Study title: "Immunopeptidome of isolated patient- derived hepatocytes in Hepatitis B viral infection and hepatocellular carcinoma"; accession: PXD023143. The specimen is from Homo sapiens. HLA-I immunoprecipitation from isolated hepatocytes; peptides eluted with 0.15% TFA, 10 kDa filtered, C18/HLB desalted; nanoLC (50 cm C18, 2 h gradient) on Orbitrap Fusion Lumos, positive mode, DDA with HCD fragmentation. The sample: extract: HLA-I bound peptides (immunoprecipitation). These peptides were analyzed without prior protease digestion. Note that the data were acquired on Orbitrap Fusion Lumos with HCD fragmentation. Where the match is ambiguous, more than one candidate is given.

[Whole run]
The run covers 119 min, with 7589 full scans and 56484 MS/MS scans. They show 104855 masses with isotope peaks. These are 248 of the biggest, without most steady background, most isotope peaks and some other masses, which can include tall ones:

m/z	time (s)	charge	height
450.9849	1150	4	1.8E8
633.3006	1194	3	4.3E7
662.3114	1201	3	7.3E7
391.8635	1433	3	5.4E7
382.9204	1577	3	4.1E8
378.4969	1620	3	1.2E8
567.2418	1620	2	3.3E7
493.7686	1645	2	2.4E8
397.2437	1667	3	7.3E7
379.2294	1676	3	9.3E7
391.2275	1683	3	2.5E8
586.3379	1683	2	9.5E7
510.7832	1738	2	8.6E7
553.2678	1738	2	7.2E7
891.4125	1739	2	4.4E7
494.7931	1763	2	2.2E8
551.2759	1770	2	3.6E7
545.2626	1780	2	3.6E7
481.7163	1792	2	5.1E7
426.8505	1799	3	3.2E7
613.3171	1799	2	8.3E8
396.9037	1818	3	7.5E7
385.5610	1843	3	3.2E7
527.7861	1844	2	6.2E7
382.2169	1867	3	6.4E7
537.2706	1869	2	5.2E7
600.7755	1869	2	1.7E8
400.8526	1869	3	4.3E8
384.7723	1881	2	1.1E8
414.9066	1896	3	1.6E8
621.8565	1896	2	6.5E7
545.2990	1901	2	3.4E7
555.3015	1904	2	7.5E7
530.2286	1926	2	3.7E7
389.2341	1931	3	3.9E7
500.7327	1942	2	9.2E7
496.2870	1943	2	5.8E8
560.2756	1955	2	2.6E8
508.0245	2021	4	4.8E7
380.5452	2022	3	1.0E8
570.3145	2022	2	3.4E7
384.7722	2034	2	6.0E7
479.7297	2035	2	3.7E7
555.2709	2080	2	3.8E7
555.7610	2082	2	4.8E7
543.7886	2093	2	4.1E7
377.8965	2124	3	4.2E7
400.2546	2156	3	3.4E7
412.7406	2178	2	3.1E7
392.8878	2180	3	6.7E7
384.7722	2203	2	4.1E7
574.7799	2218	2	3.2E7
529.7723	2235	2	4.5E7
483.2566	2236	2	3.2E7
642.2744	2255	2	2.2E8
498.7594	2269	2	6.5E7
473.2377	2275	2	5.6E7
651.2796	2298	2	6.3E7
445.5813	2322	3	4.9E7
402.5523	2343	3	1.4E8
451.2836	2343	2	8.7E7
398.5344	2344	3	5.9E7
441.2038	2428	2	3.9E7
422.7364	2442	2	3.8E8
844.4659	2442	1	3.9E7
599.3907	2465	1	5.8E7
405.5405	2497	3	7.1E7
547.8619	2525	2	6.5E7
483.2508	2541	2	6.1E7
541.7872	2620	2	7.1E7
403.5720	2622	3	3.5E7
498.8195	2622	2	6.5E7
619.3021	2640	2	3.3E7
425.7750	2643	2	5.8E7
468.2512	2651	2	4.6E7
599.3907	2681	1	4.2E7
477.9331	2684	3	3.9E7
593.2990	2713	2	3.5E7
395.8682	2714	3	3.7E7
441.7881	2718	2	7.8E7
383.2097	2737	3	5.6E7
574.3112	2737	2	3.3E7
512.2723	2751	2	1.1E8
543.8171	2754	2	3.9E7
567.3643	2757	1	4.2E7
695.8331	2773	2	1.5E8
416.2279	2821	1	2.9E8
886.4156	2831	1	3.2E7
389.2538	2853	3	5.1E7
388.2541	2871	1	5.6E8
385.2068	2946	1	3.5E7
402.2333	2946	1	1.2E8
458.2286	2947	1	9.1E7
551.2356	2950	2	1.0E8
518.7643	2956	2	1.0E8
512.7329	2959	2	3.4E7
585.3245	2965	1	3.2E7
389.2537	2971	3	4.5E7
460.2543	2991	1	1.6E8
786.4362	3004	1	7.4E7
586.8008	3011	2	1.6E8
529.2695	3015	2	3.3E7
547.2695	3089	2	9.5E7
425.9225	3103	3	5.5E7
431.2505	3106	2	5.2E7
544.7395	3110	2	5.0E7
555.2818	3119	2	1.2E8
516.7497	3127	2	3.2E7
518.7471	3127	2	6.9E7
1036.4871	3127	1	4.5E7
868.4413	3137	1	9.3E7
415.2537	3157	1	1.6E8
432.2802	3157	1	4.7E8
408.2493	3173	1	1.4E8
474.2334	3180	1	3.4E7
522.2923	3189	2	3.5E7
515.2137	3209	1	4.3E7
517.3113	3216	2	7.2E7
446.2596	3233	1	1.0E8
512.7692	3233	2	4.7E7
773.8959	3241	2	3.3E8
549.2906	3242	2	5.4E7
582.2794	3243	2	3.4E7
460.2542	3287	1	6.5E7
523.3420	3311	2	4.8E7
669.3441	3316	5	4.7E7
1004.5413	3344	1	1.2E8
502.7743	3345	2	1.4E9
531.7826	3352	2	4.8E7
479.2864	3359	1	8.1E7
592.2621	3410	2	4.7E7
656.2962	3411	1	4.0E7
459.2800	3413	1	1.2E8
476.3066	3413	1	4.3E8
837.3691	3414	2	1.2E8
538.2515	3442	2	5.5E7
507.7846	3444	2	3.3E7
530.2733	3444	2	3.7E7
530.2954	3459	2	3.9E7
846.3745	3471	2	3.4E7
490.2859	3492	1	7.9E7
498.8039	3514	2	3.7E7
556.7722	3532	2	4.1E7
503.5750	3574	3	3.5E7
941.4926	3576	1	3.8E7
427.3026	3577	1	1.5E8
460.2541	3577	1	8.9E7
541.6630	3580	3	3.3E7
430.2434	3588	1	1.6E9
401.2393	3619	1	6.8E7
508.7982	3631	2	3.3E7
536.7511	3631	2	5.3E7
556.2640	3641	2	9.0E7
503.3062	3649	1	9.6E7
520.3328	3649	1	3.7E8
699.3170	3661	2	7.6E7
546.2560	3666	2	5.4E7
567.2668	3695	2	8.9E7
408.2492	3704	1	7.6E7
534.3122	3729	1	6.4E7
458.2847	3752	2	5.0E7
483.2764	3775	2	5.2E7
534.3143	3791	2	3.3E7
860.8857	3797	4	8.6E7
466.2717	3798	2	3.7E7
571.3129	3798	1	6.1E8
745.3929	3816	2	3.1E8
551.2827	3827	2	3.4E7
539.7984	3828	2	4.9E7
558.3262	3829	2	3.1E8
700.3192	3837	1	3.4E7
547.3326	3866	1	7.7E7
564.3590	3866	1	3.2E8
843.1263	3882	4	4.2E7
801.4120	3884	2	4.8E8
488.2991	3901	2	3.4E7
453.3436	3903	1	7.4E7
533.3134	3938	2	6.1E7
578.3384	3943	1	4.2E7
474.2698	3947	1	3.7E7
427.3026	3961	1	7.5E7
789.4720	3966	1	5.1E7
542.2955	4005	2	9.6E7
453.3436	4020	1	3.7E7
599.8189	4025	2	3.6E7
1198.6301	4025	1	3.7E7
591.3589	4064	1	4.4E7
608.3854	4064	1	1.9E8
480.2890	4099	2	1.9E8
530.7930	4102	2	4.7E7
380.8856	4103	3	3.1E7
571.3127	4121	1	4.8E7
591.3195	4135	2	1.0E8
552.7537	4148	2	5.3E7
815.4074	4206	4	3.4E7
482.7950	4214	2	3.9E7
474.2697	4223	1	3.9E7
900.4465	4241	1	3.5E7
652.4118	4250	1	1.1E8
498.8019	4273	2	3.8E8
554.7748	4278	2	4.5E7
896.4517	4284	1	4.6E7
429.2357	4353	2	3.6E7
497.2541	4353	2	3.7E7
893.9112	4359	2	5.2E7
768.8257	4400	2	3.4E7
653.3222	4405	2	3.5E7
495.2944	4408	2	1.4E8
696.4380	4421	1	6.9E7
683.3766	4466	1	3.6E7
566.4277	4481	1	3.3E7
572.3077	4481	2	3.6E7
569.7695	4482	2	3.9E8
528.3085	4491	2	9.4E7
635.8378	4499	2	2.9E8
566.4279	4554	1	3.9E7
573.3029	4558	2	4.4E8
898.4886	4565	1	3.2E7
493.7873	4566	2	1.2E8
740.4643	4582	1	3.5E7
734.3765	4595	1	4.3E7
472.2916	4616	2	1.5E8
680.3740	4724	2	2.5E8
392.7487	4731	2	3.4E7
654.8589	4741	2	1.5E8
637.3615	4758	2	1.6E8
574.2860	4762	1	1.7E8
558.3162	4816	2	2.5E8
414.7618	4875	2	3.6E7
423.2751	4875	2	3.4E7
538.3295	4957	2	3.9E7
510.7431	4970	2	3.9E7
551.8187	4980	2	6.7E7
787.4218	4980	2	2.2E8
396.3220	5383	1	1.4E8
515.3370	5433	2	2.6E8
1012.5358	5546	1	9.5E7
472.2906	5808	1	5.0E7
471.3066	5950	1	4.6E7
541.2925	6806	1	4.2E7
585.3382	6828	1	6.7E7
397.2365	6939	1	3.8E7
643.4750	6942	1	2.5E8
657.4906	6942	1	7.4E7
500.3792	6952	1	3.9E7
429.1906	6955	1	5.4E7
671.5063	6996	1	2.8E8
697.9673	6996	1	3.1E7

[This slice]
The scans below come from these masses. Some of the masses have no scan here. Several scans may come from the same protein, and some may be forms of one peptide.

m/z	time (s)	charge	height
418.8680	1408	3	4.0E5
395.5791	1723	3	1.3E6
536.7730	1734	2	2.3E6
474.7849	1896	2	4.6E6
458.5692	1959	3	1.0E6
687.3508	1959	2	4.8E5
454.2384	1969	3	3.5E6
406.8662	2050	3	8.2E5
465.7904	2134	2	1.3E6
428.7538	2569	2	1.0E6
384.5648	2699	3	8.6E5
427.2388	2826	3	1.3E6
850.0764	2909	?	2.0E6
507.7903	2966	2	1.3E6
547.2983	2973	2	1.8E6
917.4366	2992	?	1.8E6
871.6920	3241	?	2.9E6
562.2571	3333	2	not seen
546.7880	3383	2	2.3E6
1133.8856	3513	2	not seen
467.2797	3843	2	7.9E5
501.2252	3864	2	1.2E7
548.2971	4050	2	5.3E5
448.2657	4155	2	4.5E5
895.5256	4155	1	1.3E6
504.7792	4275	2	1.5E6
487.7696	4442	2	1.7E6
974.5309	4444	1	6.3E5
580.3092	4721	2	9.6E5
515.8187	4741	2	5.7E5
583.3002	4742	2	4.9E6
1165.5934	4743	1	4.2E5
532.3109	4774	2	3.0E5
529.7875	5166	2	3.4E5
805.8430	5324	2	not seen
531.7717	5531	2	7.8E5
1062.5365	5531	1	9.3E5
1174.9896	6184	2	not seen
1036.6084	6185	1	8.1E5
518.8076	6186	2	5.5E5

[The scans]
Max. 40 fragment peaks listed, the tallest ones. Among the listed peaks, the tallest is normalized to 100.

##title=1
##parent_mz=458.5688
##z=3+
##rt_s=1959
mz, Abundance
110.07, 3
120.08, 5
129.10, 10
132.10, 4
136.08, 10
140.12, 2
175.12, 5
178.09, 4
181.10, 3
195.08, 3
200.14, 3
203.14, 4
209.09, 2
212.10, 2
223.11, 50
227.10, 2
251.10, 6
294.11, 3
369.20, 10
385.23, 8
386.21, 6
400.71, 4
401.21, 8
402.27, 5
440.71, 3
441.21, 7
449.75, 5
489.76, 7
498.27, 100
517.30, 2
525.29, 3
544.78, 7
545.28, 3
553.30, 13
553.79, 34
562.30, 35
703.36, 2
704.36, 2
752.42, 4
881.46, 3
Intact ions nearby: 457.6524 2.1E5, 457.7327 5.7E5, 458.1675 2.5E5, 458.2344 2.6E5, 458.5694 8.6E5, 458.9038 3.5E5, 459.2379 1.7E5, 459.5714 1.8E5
Call: SYQPENIRPNR
Confidence in the match: near certain
Protein: Tripartite motif-containing protein 5 (TRIM5, Q9C035)
Ion assignments: 136.08 (imm(Y)); 175.12 (y1); 209.09 (internal PE-H2O); 212.10 (internal PN); 223.11 (a2); 227.10 (internal PE); 251.10 (b2); 385.23 (y6^2); 386.21 (y3); 449.75 (y7^2); 489.76 (y8-NH3^2); 498.27 (y8^2); 525.29 (y4-NH3); 553.30 (y9-H2O^2); 553.79 (y9-NH3^2); 562.30 (y9^2); 752.42 (y6-NH3); 881.46 (y7-NH3)

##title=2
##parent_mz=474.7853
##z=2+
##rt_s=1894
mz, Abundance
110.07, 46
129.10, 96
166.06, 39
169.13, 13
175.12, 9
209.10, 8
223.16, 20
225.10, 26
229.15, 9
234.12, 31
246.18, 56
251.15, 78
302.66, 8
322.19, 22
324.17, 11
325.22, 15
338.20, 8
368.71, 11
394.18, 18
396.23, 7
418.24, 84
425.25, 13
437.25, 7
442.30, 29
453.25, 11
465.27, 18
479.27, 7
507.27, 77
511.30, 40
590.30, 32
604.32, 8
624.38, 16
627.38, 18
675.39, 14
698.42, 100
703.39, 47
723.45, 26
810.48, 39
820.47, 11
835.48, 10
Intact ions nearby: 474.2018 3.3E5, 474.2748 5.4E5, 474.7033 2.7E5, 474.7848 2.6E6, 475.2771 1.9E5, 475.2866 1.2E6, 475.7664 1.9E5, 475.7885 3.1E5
Call: IHAGQPVKV
Confidence in the match: near certain
Protein: 116 kDa U5 small nuclear ribonucleoprotein component (EFTUD2, Q15029)
Ion assignments: 110.07 (imm(H)); 209.10 (internal HA); 223.16 (a2); 229.15 (y2-NH3); 246.18 (y2); 251.15 (b2); 302.66 (b6^2); 322.19 (b3); 325.22 (internal PVK); 394.18 (internal HAGQ); 418.24 (y8^2); 442.30 (y4); 479.27 (a5); 507.27 (b5); 604.32 (b6); 627.38 (y6); 675.39 (a7); 698.42 (y7); 703.39 (b7); 835.48 (y8)
Likely interfering peptide: HSVIPPAAR [z=2] - 175.12 (y1); 225.10 (b2); 324.17 (b3); 437.25 (b4); 511.30 (y5); 624.38 (y6); 723.45 (y7); 810.48 (y8)

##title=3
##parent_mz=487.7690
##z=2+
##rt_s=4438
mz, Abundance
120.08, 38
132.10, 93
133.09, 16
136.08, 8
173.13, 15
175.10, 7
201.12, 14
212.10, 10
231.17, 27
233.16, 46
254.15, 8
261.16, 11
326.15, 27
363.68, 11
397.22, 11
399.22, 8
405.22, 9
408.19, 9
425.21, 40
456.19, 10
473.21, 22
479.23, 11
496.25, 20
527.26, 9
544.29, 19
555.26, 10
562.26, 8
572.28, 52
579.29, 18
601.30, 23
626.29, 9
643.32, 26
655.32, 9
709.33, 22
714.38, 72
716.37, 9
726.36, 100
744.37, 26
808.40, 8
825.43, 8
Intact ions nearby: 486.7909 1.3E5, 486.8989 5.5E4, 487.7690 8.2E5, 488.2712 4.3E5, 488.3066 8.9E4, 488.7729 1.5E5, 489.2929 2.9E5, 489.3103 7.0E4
Call: FPNNVATVL
Confidence in the match: near certain
Protein: MFS-type transporter SLC18B1 (SLC18B1, Q6NT16)
Ion assignments: 120.08 (imm(F)); 132.10 (y1); 173.13 (internal TV-CO); 201.12 (internal TV); 212.10 (internal PN); 231.17 (y2); 326.15 (internal PNN); 425.21 (internal PNNV); 456.19 (b4-NH3); 473.21 (b4); 496.25 (internal PNNVA); 544.29 (a5); 555.26 (b5-NH3); 572.28 (b5); 626.29 (b6-NH3); 643.32 (b6); 716.37 (a7); 726.36 (b7-H2O); 744.37 (b7); 825.43 (b8-H2O)

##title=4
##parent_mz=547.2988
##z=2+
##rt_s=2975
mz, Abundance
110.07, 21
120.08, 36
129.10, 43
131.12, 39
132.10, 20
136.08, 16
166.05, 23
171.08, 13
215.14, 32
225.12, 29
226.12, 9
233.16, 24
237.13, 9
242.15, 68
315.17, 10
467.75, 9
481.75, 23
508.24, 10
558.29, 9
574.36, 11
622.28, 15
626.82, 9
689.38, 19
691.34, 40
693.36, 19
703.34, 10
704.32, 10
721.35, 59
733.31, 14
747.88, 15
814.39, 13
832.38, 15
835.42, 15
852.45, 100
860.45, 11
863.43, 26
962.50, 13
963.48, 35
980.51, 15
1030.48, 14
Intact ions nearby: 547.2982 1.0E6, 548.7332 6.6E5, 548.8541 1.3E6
Call: IQYDKTNVL
Confidence in the match: near certain
Protein: Tripartite motif-containing protein 5 (TRIM5, Q9C035)
Ion assignments: 132.10 (y1); 136.08 (imm(Y)); 225.12 (b2-NH3); 242.15 (b2); 315.17 (internal TNV); 481.75 (b8^2); 508.24 (internal YDKT); 574.36 (y5); 689.38 (y6); 835.42 (y7-NH3); 852.45 (y7); 863.43 (b7); 962.50 (b8); 963.48 (y8-NH3); 980.51 (y8)

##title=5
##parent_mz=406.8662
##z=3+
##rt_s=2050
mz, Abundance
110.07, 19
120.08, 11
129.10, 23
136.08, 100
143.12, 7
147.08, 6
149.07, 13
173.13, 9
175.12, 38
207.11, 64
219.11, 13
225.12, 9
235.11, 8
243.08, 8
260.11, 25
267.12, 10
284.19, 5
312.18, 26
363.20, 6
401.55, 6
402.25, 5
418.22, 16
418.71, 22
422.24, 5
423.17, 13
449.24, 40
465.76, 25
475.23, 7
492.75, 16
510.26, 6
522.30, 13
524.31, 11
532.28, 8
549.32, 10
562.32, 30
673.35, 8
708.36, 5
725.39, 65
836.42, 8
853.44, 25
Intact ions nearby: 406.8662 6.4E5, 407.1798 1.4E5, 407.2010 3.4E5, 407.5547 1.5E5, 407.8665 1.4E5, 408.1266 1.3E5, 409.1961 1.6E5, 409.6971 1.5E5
Call: AYMQYIHHR
Confidence in the match: near certain
Protein: Zinc finger SWIM domain-containing protein 8 (ZSWIM8, A7E2V4)
Ion assignments: 110.07 (imm(H)); 136.08 (imm(Y)); 175.12 (y1); 207.11 (a2); 225.12 (y3^2); 235.11 (b2); 260.11 (internal MQ); 312.18 (y2); 363.20 (y5^2); 418.71 (y6-NH3^2); 423.17 (internal YMQ); 449.24 (y3); 492.75 (y7^2); 562.32 (y4); 708.36 (y5-NH3); 725.39 (y5); 836.42 (y6-NH3); 853.44 (y6)

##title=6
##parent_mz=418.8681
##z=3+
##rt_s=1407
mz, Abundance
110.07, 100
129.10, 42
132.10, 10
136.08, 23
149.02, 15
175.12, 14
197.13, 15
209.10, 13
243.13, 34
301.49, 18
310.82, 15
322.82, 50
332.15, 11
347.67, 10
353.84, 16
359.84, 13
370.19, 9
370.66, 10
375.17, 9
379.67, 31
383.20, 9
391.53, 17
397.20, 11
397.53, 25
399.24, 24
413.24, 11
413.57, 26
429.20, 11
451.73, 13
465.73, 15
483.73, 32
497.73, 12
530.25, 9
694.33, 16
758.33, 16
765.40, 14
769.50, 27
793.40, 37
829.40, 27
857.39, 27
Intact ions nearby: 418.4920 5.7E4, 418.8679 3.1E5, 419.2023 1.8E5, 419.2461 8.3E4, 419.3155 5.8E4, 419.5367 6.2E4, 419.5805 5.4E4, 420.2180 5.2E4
Call: HRETSM(+15.99)VHEL
Confidence in the match: very likely
Protein: Protein transport protein Sec61 subunit alpha isoform 1 (SEC61A1, P61619)
Ion assignments: 110.07 (imm(H)); 132.10 (y1); 243.13 (y2-H2O); 370.66 (b6-H2O^2); 379.67 (b6^2); 397.53 (parent-CH4SO^3); 429.20 (b7^2); 497.73 (b8^2); 694.33 (b6-CH4SO); 758.33 (b6); 793.40 (b7-CH4SO); 829.40 (a7); 857.39 (b7)

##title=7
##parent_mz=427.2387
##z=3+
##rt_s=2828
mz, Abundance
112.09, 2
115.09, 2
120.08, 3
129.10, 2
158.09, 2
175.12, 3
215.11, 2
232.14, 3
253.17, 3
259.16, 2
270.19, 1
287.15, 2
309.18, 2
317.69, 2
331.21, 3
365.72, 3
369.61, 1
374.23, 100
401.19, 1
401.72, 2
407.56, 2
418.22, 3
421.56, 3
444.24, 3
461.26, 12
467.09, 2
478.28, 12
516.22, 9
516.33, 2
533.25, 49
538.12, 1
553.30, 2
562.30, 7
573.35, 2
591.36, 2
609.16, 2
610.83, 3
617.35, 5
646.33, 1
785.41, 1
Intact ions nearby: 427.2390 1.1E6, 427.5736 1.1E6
Call: RFNDLRFVGR
Confidence in the match: near certain
Protein: Runt-related transcription factor 2 (RUNX2, Q13950) (or a close relative)
Ion assignments: 112.09 (imm(R-NH3)); 120.08 (imm(F)); 158.09 (y1-NH3); 175.12 (y1); 215.11 (y2-NH3); 232.14 (y2); 270.19 (internal LR); 287.15 (b2-NH3); 309.18 (y5-NH3^2); 317.69 (y5^2); 331.21 (y3); 365.72 (y6-NH3^2); 374.23 (y6^2); 401.19 (b3-NH3); 401.72 (b6^2); 418.22 (b3); 421.56 (parent-NH3^3); 478.28 (y4); 516.22 (b4-NH3); 516.33 (internal LRFV); 533.25 (b4); 553.30 (b9^2); 562.30 (y9^2); 617.35 (y5-NH3); 646.33 (b5); 785.41 (b6-NH3)

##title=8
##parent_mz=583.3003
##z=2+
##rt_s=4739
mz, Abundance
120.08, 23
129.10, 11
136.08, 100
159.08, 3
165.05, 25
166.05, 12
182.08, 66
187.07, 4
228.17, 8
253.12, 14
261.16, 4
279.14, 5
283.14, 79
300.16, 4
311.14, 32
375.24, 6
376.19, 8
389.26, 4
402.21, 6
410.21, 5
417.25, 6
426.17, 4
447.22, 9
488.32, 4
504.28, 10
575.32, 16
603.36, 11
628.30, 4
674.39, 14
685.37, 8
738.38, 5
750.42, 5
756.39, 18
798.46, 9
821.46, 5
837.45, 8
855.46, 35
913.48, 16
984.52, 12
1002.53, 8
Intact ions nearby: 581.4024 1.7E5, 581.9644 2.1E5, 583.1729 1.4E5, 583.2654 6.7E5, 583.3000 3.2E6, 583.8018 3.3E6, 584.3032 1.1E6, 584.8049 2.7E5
Call: YFVKFLDAY
Confidence in the match: near certain
Protein: Lysosomal acid glucosylceramidase (GBA1, P04062)
Ion assignments: 120.08 (imm(F)); 136.08 (imm(Y)); 159.08 (internal DA-CO); 182.08 (y1); 187.07 (internal DA); 228.17 (internal VK); 253.12 (y2); 261.16 (internal FL); 283.14 (a2); 300.16 (internal LDA); 311.14 (b2); 375.24 (internal FVK); 376.19 (internal FLD); 389.26 (internal KFL); 410.21 (b3); 447.22 (internal FLDA); 488.32 (internal VKFL); 504.28 (internal KFLD); 628.30 (y5); 685.37 (b5); 738.38 (y6-H2O); 756.39 (y6); 798.46 (b6); 837.45 (y7-H2O); 855.46 (y7); 913.48 (b7); 984.52 (b8); 1002.53 (y8)

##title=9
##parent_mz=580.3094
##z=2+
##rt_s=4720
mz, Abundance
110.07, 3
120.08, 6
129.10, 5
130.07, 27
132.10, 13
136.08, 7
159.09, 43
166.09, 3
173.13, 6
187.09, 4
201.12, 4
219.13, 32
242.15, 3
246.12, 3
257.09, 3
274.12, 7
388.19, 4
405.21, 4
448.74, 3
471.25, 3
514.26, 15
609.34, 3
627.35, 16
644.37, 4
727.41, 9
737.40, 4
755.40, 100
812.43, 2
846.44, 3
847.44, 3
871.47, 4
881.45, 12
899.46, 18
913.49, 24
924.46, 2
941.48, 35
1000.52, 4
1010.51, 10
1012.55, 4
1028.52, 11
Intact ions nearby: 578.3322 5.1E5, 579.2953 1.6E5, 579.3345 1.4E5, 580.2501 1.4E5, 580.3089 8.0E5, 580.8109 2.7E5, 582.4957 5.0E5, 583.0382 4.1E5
Call: ERLDLQWSL
Confidence in the match: near certain
Protein: Superkiller complex protein 8 (SKIC8, Q9GZS3)
Ion assignments: 132.10 (y1); 159.09 (imm(W)); 201.12 (y2-H2O); 219.13 (y2); 242.15 (internal LQ); 246.12 (internal WS-CO); 274.12 (internal WS); 405.21 (y3); 471.25 (b7^2); 514.26 (b4); 609.34 (b5-H2O); 627.35 (b5); 727.41 (a6); 737.40 (b6-H2O); 755.40 (b6); 913.49 (a7); 924.46 (b7-NH3); 941.48 (b7); 1000.52 (a8); 1010.51 (b8-H2O); 1028.52 (b8)

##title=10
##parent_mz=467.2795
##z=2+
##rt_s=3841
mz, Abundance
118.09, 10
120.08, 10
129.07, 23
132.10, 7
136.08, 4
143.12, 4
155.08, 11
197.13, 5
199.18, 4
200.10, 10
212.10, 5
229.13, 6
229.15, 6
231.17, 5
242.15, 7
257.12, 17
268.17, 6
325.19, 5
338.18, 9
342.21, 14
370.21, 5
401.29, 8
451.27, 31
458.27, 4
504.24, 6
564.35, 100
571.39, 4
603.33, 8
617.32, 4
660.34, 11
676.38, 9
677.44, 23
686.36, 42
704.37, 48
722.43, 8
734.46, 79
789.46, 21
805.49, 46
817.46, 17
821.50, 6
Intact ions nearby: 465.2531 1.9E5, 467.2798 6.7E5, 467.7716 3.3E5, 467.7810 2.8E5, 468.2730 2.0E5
Call: GAAGILLRY
Confidence in the match: near certain
Protein: Homologous-pairing protein 2 homolog (PSMC3IP, Q9P2W1)
Ion assignments: 129.07 (b2); 136.08 (imm(Y)); 200.10 (b3); 229.13 (a4); 242.15 (internal AGI); 257.12 (b4); 338.18 (y2); 342.21 (a5); 370.21 (b5); 451.27 (y3); 458.27 (parent-H2O^2); 564.35 (y4); 677.44 (y5); 734.46 (y6); 805.49 (y7)

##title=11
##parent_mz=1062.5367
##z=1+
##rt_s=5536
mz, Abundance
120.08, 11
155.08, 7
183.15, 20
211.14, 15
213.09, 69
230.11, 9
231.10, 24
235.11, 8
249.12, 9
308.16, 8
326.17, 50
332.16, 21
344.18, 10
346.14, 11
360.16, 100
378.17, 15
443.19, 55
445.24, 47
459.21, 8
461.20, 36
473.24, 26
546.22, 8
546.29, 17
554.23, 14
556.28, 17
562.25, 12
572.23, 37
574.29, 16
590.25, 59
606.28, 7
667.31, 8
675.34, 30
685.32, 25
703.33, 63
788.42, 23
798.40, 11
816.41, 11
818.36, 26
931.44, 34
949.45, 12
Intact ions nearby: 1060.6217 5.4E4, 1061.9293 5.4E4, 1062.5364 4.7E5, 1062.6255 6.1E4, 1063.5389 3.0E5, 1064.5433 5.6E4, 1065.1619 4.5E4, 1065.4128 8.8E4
Call: LPDFTELDL
Confidence in the match: near certain
Protein: MHC class II regulatory factor RFX1 (RFX1, P22670)
Ion assignments: 120.08 (imm(F)); 183.15 (a2); 211.14 (b2); 326.17 (b3); 344.18 (internal TEL); 360.16 (internal PDF); 378.17 (internal FTE); 445.24 (a4); 459.21 (internal TELD); 461.20 (internal PDFT); 473.24 (b4); 546.29 (a5); 556.28 (b5-H2O); 574.29 (b5); 590.25 (internal PDFTE); 675.34 (a6); 685.32 (b6-H2O); 703.33 (b6); 788.42 (a7); 798.40 (b7-H2O); 816.41 (b7); 931.44 (b8); 949.45 (y8)

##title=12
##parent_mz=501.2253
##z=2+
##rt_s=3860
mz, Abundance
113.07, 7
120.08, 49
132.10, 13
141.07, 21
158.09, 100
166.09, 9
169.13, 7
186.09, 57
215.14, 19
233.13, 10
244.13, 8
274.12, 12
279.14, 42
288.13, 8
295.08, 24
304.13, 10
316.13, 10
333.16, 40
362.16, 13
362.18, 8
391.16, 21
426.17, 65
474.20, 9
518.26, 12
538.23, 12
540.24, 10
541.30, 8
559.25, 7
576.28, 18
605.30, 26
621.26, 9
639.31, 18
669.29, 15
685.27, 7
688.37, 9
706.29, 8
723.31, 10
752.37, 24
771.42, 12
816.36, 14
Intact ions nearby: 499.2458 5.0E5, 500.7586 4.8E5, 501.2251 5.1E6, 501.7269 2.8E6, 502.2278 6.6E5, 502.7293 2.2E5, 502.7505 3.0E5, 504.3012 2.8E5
Call: unknown

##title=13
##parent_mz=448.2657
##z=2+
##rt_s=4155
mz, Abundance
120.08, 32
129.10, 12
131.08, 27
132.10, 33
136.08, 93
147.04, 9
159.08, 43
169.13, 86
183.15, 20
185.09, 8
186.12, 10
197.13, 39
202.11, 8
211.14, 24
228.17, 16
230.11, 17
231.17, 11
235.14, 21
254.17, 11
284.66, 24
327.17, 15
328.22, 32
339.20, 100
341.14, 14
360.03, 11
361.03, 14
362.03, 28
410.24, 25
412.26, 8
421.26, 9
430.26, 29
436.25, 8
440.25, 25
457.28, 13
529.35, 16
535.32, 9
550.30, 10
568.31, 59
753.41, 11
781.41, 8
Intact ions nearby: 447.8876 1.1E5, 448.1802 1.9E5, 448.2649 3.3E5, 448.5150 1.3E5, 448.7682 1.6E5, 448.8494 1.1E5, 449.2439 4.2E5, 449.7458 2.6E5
Call: SAAPLQPVL
Confidence in the match: near certain
Protein: Protein numb homolog (NUMB, P49757)
Ion assignments: 131.08 (a2); 132.10 (y1); 159.08 (b2); 230.11 (b3); 231.17 (y2); 327.17 (b4); 328.22 (y3); 339.20 (internal PLQ); 410.24 (internal APLQ); 412.26 (a5); 436.25 (internal PLQP); 440.25 (b5); 535.32 (internal PLQPV); 550.30 (b6-H2O); 568.31 (b6)

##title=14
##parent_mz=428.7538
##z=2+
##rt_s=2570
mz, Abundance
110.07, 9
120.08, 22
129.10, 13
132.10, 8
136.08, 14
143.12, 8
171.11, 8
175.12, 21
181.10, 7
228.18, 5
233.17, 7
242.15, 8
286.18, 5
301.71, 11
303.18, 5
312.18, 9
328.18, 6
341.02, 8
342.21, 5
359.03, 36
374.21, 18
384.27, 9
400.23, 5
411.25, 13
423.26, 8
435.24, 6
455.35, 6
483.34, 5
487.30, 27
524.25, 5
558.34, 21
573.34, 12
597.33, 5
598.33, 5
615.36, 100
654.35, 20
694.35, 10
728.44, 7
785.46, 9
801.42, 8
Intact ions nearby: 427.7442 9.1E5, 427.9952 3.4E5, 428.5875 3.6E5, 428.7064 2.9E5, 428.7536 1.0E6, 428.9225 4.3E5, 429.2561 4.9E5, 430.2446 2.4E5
Call: AGLGALAQR
Confidence in the match: near certain
Protein: BTB/POZ domain-containing protein KCTD5 (KCTD5, Q9NXV2)
Ion assignments: 143.12 (internal GL-CO); 171.11 (internal GL); 175.12 (y1); 242.15 (b3); 303.18 (y2); 374.21 (y3); 487.30 (y4); 558.34 (y5); 598.33 (y6-NH3); 615.36 (y6); 728.44 (y7); 785.46 (y8)

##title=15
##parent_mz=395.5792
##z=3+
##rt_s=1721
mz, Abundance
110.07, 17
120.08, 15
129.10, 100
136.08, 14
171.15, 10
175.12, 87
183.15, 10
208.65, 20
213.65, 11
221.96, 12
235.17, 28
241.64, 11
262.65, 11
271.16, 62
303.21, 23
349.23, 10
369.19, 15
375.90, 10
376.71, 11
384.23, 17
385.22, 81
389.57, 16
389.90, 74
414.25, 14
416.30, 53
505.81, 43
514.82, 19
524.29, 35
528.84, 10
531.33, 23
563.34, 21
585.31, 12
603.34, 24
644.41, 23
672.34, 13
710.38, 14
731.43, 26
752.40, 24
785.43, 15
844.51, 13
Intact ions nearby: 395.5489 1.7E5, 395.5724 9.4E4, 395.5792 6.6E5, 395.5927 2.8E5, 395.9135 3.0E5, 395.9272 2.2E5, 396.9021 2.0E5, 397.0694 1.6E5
Call: RIRDIDLKR
Confidence in the match: near certain
Protein: Serine/arginine-rich splicing factor 5 (SRSF5, Q13243)
Ion assignments: 175.12 (y1); 208.65 (y3^2); 213.65 (b3^2); 262.65 (b4-NH3^2); 271.16 (b4^2); 303.21 (y2); 376.71 (b6-NH3^2); 385.22 (b6^2); 389.57 (parent-H2O^3); 389.90 (parent-NH3^3); 416.30 (y3); 505.81 (b8^2); 514.82 (y8^2); 524.29 (b4-NH3); 531.33 (y4); 644.41 (y5); 752.40 (b6-NH3)

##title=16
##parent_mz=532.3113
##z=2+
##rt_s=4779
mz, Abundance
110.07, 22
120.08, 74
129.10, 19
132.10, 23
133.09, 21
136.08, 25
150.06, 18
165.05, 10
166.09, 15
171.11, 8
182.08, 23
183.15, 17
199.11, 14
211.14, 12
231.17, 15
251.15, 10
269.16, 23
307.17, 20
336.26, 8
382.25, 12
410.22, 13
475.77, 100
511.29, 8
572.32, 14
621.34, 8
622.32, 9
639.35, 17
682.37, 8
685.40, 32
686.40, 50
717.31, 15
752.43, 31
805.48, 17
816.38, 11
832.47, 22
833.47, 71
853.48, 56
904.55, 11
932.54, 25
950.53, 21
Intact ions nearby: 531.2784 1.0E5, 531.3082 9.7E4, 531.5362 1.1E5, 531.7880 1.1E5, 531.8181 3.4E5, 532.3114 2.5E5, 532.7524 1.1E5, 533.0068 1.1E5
Call: LPTLQELHL
Confidence in the match: near certain
Protein: Ribonuclease inhibitor (RNH1, P13489)
Ion assignments: 110.07 (imm(H)); 132.10 (y1); 183.15 (a2); 211.14 (b2); 251.15 (y2-H2O); 269.16 (y2); 382.25 (y3); 475.77 (y8^2); 511.29 (y4); 621.34 (y5-H2O); 622.32 (y5-NH3); 639.35 (y5); 682.37 (b6); 752.43 (y6); 853.48 (y7); 950.53 (y8)

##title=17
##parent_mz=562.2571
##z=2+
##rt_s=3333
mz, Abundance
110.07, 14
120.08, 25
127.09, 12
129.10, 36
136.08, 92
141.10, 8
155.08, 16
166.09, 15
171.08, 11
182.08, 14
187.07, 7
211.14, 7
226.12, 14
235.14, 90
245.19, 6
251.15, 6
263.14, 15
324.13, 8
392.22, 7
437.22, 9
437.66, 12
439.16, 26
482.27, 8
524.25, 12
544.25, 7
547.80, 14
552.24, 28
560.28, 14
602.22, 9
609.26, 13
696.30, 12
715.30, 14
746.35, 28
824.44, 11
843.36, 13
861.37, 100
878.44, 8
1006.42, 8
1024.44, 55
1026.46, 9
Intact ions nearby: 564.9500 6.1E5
Call: VYDGEHLGSF
Confidence in the match: near certain
Protein: Thiosulfate sulfurtransferase (TST, Q16762)
Ion assignments: 110.07 (imm(H)); 120.08 (imm(F)); 136.08 (imm(Y)); 166.09 (y1); 187.07 (internal GE); 235.14 (a2); 251.15 (internal HL); 263.14 (b2); 324.13 (internal GEH); 437.22 (internal GEHL); 439.16 (internal DGEH); 560.28 (y5); 746.35 (y7); 843.36 (y8-H2O); 861.37 (y8); 1006.42 (y9-H2O); 1024.44 (y9)

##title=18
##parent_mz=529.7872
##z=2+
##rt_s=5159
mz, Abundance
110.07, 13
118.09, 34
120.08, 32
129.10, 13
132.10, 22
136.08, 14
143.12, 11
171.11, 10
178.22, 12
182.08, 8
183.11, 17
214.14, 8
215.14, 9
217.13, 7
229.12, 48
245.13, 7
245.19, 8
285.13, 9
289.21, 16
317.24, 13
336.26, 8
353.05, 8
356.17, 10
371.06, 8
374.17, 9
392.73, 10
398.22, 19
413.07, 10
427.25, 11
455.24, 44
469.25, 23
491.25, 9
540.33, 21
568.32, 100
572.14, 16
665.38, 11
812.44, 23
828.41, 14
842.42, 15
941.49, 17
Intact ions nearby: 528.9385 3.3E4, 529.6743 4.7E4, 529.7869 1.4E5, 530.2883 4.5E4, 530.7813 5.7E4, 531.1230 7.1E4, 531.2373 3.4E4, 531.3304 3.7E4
Call: VAFHIPFEV
Confidence in the match: near certain
Protein: Zinc finger SWIM domain-containing protein 8 (ZSWIM8, A7E2V4)
Ion assignments: 110.07 (imm(H)); 118.09 (y1); 120.08 (imm(F)); 143.12 (a2); 171.11 (b2); 217.13 (internal PF-CO); 229.12 (y2-H2O); 245.13 (internal PF); 285.13 (internal FH); 356.17 (internal AFH); 374.17 (internal PFE); 398.22 (internal FHI); 427.25 (a4); 455.24 (b4); 469.25 (internal AFHI); 491.25 (y4); 540.33 (a5); 568.32 (b5); 665.38 (b6); 812.44 (b7); 941.49 (b8)

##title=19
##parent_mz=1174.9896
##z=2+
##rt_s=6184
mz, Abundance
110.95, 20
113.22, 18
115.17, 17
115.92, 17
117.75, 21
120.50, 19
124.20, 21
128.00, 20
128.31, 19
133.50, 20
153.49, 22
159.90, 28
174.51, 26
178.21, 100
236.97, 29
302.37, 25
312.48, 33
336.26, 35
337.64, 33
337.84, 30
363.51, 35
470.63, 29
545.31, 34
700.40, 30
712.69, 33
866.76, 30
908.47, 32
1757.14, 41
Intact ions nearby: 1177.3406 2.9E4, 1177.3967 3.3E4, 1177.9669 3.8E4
Call: no reliable match

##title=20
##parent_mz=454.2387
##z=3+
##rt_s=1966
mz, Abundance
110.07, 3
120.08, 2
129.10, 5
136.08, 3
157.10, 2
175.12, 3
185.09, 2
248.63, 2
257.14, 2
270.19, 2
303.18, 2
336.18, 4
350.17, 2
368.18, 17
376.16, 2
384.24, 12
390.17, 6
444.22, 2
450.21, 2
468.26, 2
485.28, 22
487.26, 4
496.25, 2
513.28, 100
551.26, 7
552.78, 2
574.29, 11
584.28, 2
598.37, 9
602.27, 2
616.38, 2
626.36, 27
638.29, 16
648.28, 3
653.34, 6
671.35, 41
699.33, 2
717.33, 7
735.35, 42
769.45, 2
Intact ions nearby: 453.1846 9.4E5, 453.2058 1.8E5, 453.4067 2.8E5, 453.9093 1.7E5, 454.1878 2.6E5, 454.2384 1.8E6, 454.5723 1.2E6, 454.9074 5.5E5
Call: RINELPSTM(+15.99)QR
Confidence in the match: near certain
Protein: Protein numb homolog (NUMB, P49757)
Ion assignments: 157.10 (internal PS-CO); 175.12 (y1); 185.09 (internal PS); 248.63 (b4-NH3^2); 257.14 (b4^2); 270.19 (b2); 303.18 (y2); 336.18 (y6-CH4SO^2); 368.18 (y6^2); 384.24 (b3); 450.21 (y3); 485.28 (a4); 487.26 (y4-CH4SO); 496.25 (b4-NH3); 513.28 (b4); 551.26 (y4); 574.29 (y5-CH4SO); 598.37 (a5); 626.36 (b5); 638.29 (y5); 671.35 (y6-CH4SO); 717.33 (y6-H2O); 735.35 (y6)

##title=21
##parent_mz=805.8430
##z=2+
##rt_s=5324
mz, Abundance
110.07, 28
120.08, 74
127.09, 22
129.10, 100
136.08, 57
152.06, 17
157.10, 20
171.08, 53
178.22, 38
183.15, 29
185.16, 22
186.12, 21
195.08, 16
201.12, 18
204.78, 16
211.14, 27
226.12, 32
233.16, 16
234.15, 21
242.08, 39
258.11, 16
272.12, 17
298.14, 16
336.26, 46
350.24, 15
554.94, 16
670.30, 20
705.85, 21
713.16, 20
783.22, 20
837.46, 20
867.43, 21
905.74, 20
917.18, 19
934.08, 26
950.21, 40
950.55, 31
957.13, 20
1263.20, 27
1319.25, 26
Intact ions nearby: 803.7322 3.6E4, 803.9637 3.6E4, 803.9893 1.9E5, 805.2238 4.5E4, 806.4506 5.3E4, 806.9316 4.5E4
Call: none found

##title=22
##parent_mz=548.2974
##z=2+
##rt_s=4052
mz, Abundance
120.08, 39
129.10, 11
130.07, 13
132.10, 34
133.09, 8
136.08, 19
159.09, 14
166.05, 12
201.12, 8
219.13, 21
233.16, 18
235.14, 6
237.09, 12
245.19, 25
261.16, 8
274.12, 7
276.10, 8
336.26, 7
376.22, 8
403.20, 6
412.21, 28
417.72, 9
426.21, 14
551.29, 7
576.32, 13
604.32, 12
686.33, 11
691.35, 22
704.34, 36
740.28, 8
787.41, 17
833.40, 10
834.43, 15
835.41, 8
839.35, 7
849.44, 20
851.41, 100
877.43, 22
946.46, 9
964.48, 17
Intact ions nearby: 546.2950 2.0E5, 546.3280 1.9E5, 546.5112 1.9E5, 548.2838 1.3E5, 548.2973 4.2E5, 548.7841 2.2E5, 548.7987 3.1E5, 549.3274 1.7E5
Call: M(+15.99)QNKSVFIL
Confidence in the match: near certain
Protein: Protein HTATIP2 (HTATIP2, Q9BUP3)
Ion assignments: 120.08 (imm(F)); 132.10 (y1); 233.16 (internal FI-CO); 245.19 (y2); 261.16 (internal FI); 276.10 (b2); 426.21 (b7^2); 686.33 (b6-H2O); 704.34 (b6); 787.41 (b7-CH4SO); 833.40 (b7-H2O); 851.41 (b7)

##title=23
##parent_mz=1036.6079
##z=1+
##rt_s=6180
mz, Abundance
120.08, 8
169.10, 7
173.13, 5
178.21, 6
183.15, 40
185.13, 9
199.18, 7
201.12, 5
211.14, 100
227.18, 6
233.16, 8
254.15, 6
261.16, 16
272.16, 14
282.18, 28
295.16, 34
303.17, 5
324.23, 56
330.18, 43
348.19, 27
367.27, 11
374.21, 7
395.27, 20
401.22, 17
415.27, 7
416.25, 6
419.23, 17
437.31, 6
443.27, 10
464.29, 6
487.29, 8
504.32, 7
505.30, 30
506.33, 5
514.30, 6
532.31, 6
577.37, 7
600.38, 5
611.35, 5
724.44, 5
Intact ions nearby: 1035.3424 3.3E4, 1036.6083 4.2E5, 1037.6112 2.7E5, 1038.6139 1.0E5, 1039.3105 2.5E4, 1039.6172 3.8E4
Call: LFSIAPLIY
Confidence in the match: very likely
Other contenders: LFSAIPLIY, long shot
These differ by one swap of neighbours.
Protein: Protein jagunal homolog 1 (JAGN1, Q8N5M9)
Ion assignments under the best match: 120.08 (imm(F)); 233.16 (a2); 254.15 (internal SIA-H2O); 261.16 (b2); 272.16 (internal SIA); 282.18 (internal IAP); 295.16 (y2); 324.23 (internal PLI); 348.19 (b3); 395.27 (internal IAPL); 419.23 (internal FSIA); 443.27 (b4-H2O); 487.29 (y4-H2O); 504.32 (a5); 505.30 (y4); 514.30 (b5-H2O); 532.31 (b5); 611.35 (b6-H2O); 724.44 (b7-H2O)

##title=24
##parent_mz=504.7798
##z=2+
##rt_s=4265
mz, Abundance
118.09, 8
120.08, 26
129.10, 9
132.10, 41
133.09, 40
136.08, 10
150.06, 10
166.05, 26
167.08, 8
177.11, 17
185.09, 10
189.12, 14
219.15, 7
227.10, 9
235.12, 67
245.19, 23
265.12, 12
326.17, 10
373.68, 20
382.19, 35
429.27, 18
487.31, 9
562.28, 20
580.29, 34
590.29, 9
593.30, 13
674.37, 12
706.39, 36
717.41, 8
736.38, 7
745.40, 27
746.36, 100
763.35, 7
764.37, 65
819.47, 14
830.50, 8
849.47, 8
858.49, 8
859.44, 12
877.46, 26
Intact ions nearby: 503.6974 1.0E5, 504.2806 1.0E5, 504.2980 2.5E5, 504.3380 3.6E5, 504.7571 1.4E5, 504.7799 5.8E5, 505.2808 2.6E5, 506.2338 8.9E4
Call: PHFPTPSIL
Confidence in the match: near certain
Protein: Protein transport protein Sec16A (SEC16A, O15027)
Ion assignments: 120.08 (imm(F)); 132.10 (y1); 167.08 (internal PS-H2O); 185.09 (internal PS); 235.12 (b2); 245.19 (y2); 373.68 (b7-H2O^2); 382.19 (b3); 429.27 (y4); 562.28 (b5-H2O); 580.29 (b5); 736.38 (a7); 746.36 (b7-H2O); 764.37 (b7); 849.47 (a8); 859.44 (b8-H2O); 877.46 (b8)

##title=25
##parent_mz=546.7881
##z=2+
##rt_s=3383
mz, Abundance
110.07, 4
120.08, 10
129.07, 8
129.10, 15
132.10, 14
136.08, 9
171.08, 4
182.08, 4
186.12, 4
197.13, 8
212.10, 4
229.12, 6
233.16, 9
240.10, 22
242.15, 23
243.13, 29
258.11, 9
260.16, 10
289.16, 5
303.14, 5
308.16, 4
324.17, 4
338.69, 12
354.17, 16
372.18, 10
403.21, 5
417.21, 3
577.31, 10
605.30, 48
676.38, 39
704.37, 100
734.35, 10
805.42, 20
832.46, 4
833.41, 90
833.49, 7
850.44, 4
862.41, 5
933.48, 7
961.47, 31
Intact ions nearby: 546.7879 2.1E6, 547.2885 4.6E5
Call: YRDGLVEQL
Confidence in the match: near certain
Protein: Nucleolar complex protein 2 homolog (NOC2L, Q9Y3T9)
Ion assignments: 132.10 (y1); 136.08 (imm(Y)); 229.12 (internal VE); 240.10 (internal EQ-H2O); 242.15 (y2-H2O); 243.13 (y2-NH3); 258.11 (internal EQ); 260.16 (y2); 303.14 (b2-NH3); 372.18 (y3-NH3); 417.21 (b7^2); 577.31 (a5); 605.30 (b5); 676.38 (a6); 704.37 (b6); 805.42 (a7); 833.41 (b7); 933.48 (a8); 961.47 (b8)

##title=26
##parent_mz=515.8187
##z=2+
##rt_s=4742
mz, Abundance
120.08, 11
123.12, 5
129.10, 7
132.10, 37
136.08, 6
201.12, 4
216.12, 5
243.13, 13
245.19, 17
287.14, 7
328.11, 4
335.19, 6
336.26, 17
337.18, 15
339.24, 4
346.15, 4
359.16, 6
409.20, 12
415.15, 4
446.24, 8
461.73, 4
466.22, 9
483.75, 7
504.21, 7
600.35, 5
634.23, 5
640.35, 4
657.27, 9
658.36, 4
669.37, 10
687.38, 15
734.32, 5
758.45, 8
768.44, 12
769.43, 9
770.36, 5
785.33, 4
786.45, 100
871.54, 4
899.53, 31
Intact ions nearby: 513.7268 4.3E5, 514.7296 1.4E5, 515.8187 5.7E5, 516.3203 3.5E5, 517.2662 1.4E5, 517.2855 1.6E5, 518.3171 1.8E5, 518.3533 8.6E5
Call: KPINFSVIL
Confidence in the match: near certain
Protein: Nucleolar complex protein 2 homolog (NOC2L, Q9Y3T9)
Ion assignments: 120.08 (imm(F)); 132.10 (y1); 245.19 (y2); 335.19 (b6-H2O^2); 339.24 (b3); 600.35 (b5); 658.36 (internal PINFSV); 669.37 (b6-H2O); 687.38 (b6); 758.45 (a7); 768.44 (b7-H2O); 769.43 (b7-NH3); 786.45 (b7); 871.54 (a8); 899.53 (b8)

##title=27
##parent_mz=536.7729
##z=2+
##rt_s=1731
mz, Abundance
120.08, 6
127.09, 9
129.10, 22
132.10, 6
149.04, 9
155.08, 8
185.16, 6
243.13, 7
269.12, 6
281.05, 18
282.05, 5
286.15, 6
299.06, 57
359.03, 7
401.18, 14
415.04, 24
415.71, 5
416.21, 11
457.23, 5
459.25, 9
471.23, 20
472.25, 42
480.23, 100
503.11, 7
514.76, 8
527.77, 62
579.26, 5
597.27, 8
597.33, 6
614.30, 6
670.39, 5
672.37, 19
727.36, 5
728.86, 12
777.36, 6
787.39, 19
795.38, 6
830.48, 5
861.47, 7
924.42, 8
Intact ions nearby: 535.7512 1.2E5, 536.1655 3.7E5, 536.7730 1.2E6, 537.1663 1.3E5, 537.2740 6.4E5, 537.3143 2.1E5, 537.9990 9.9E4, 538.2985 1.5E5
Call: ERDGRPTEL
Confidence in the match: near certain
Protein: VIP36-like protein (LMAN2L, Q9H0V9)
Ion assignments: 132.10 (y1); 243.13 (y2-H2O); 269.12 (b2-NH3); 286.15 (b2); 401.18 (b3); 459.25 (y4); 471.23 (b8^2); 472.25 (y8^2); 527.77 (parent-H2O^2); 614.30 (b5); 672.37 (y6); 787.39 (y7); 795.38 (b7-NH3); 924.42 (b8-NH3)

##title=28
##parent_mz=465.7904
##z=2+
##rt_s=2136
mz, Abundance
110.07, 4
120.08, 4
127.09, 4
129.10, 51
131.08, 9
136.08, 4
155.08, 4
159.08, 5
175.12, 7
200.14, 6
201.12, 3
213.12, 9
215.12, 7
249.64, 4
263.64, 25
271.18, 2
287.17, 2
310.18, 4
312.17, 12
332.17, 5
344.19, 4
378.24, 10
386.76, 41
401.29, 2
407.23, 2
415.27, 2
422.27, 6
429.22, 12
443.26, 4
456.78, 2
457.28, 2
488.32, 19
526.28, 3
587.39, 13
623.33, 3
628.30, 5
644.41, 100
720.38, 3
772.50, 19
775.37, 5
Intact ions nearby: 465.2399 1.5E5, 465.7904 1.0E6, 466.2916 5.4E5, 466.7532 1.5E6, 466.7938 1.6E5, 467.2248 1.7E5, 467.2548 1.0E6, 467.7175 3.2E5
Call: SAKGVSILR
Confidence in the match: near certain
Protein: Serine/threonine-protein kinase 4 (STK4, Q13043)
Ion assignments: 131.08 (a2); 159.08 (b2); 175.12 (y1); 200.14 (internal AK); 271.18 (y2-NH3); 287.17 (b3); 344.19 (b4); 378.24 (y7-NH3^2); 386.76 (y7^2); 401.29 (y3); 415.27 (a5); 422.27 (y8^2); 443.26 (b5); 456.78 (parent-H2O^2); 457.28 (parent-NH3^2); 488.32 (y4); 587.39 (y5); 644.41 (y6); 772.50 (y7)

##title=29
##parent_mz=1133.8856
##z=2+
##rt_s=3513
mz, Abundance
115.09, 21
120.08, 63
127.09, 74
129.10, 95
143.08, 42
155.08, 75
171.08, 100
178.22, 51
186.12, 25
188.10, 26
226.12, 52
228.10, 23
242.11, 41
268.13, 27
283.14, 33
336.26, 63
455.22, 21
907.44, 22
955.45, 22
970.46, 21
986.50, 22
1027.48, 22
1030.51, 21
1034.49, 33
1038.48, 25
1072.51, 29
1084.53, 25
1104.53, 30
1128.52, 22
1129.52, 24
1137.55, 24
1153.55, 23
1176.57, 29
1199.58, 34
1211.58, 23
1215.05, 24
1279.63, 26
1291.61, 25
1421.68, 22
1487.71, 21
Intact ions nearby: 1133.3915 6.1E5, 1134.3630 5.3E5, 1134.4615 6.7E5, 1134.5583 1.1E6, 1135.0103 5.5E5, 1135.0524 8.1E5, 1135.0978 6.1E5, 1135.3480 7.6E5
Call: no peptide assigned

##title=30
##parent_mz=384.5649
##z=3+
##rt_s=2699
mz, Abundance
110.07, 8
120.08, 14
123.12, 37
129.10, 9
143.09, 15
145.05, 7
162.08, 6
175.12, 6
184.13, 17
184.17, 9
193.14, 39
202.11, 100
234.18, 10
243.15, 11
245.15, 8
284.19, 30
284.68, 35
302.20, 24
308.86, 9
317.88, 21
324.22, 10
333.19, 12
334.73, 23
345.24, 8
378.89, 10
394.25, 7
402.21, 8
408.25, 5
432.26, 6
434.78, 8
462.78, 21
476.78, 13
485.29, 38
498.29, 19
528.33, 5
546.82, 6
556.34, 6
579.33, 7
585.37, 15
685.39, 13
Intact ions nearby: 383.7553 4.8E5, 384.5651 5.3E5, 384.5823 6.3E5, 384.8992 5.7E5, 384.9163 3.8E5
Call: RFLRFVTGR
Confidence in the match: very likely
Protein: E3 ubiquitin-protein ligase HECTD3 (HECTD3, Q5T447)
Ion assignments: 120.08 (imm(F)); 175.12 (y1); 333.19 (y3); 378.89 (parent-NH3^3); 432.26 (y4); 498.29 (y8^2); 556.34 (b4-NH3); 579.33 (y5)

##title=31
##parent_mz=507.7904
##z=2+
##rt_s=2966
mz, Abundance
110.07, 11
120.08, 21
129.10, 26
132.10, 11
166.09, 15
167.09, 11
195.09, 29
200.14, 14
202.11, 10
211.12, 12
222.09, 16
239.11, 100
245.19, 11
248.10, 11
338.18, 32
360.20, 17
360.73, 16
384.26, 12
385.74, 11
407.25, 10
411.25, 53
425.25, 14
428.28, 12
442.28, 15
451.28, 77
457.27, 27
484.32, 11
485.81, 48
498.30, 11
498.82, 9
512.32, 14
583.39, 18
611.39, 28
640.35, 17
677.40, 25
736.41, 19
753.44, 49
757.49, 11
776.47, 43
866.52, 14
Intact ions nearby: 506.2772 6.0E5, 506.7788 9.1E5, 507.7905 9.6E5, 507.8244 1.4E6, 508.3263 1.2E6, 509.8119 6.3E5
Call: THVGKVNIF
Confidence in the match: near certain
Protein: Superkiller complex protein 8 (SKIC8, Q9GZS3)
Ion assignments: 110.07 (imm(H)); 120.08 (imm(F)); 166.09 (y1); 211.12 (a2); 239.11 (b2); 338.18 (b3); 360.20 (b7-NH3^2); 384.26 (internal VGKV); 425.25 (b8^2); 457.27 (y8^2); 677.40 (y6); 736.41 (b7); 776.47 (y7)

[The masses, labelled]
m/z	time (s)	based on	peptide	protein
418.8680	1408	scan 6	HRETSM(+15.99)VHEL	SEC61A1
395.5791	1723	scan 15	RIRDIDLKR	SRSF5
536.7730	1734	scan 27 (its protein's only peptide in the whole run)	ERDGRPTEL	LMAN2L (rests on one peptide)
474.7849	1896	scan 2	IHAGQPVKV	EFTUD2
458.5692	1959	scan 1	SYQPENIRPNR	TRIM5
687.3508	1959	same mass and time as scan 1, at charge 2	SYQPENIRPNR	TRIM5
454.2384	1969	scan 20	RINELPSTM(+15.99)QR	NUMB
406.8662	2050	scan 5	AYMQYIHHR	ZSWIM8
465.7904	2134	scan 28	SAKGVSILR	STK4
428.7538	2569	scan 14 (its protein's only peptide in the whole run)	AGLGALAQR	KCTD5 (rests on one peptide)
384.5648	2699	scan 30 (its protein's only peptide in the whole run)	RFLRFVTGR	HECTD3 (rests on one peptide)
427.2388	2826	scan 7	RFNDLRFVGR	RUNX2 (or a close relative)
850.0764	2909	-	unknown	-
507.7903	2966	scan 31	THVGKVNIF	SKIC8
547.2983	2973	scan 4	IQYDKTNVL	TRIM5
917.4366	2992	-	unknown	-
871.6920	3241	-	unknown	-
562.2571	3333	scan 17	VYDGEHLGSF	TST
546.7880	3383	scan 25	YRDGLVEQL	NOC2L
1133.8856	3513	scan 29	unknown	-
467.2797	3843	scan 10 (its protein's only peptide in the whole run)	GAAGILLRY	PSMC3IP (rests on one peptide)
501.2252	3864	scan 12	unknown	-
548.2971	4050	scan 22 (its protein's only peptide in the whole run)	M(+15.99)QNKSVFIL	HTATIP2 (rests on one peptide)
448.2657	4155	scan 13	SAAPLQPVL	NUMB
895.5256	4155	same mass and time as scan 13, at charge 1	SAAPLQPVL	NUMB
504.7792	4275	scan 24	PHFPTPSIL	SEC16A
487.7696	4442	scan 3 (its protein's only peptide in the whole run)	FPNNVATVL	SLC18B1 (rests on one peptide)
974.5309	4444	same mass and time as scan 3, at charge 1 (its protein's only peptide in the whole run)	FPNNVATVL	SLC18B1 (rests on one peptide)
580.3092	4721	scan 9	ERLDLQWSL	SKIC8
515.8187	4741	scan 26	KPINFSVIL	NOC2L
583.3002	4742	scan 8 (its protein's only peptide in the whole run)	YFVKFLDAY	GBA1 (rests on one peptide)
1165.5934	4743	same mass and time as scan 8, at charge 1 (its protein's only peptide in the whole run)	YFVKFLDAY	GBA1 (rests on one peptide)
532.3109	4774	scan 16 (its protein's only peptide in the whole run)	LPTLQELHL	RNH1 (rests on one peptide)
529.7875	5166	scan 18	VAFHIPFEV	ZSWIM8
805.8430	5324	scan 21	unknown	-
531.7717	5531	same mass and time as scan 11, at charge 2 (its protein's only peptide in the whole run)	LPDFTELDL	RFX1 (rests on one peptide)
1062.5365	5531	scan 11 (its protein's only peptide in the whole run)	LPDFTELDL	RFX1 (rests on one peptide)
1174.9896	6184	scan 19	unknown	-
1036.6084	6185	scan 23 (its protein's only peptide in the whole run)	LFSIAPLIY	JAGN1 (rests on one peptide)
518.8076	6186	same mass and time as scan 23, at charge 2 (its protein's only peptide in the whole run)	LFSIAPLIY	JAGN1 (rests on one peptide)

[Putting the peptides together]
- Scans 1 and 4: 2 peptides of Tripartite motif-containing protein 5 (TRIM5, Q9C035). These scans cover residues 61-71 and 174-182 of its 493 residues.
- Scans 5 and 18: 2 peptides of Zinc finger SWIM domain-containing protein 8 (ZSWIM8, A7E2V4). These scans cover residues 84-92 and 1767-1775 of its 1837 residues.
- Scans 9 and 31: 2 peptides of Superkiller complex protein 8 (SKIC8, Q9GZS3). These scans cover residues 52-60 and 125-133 of its 305 residues.
- Scans 13 and 20: 2 peptides of Protein numb homolog (NUMB, P49757). These scans cover residues 297-307 and 459-467 of its 651 residues.
- Scans 25 and 26: 2 peptides of Nucleolar complex protein 2 homolog (NOC2L, Q9Y3T9). These scans cover residues 498-506 and 518-526 of its 749 residues.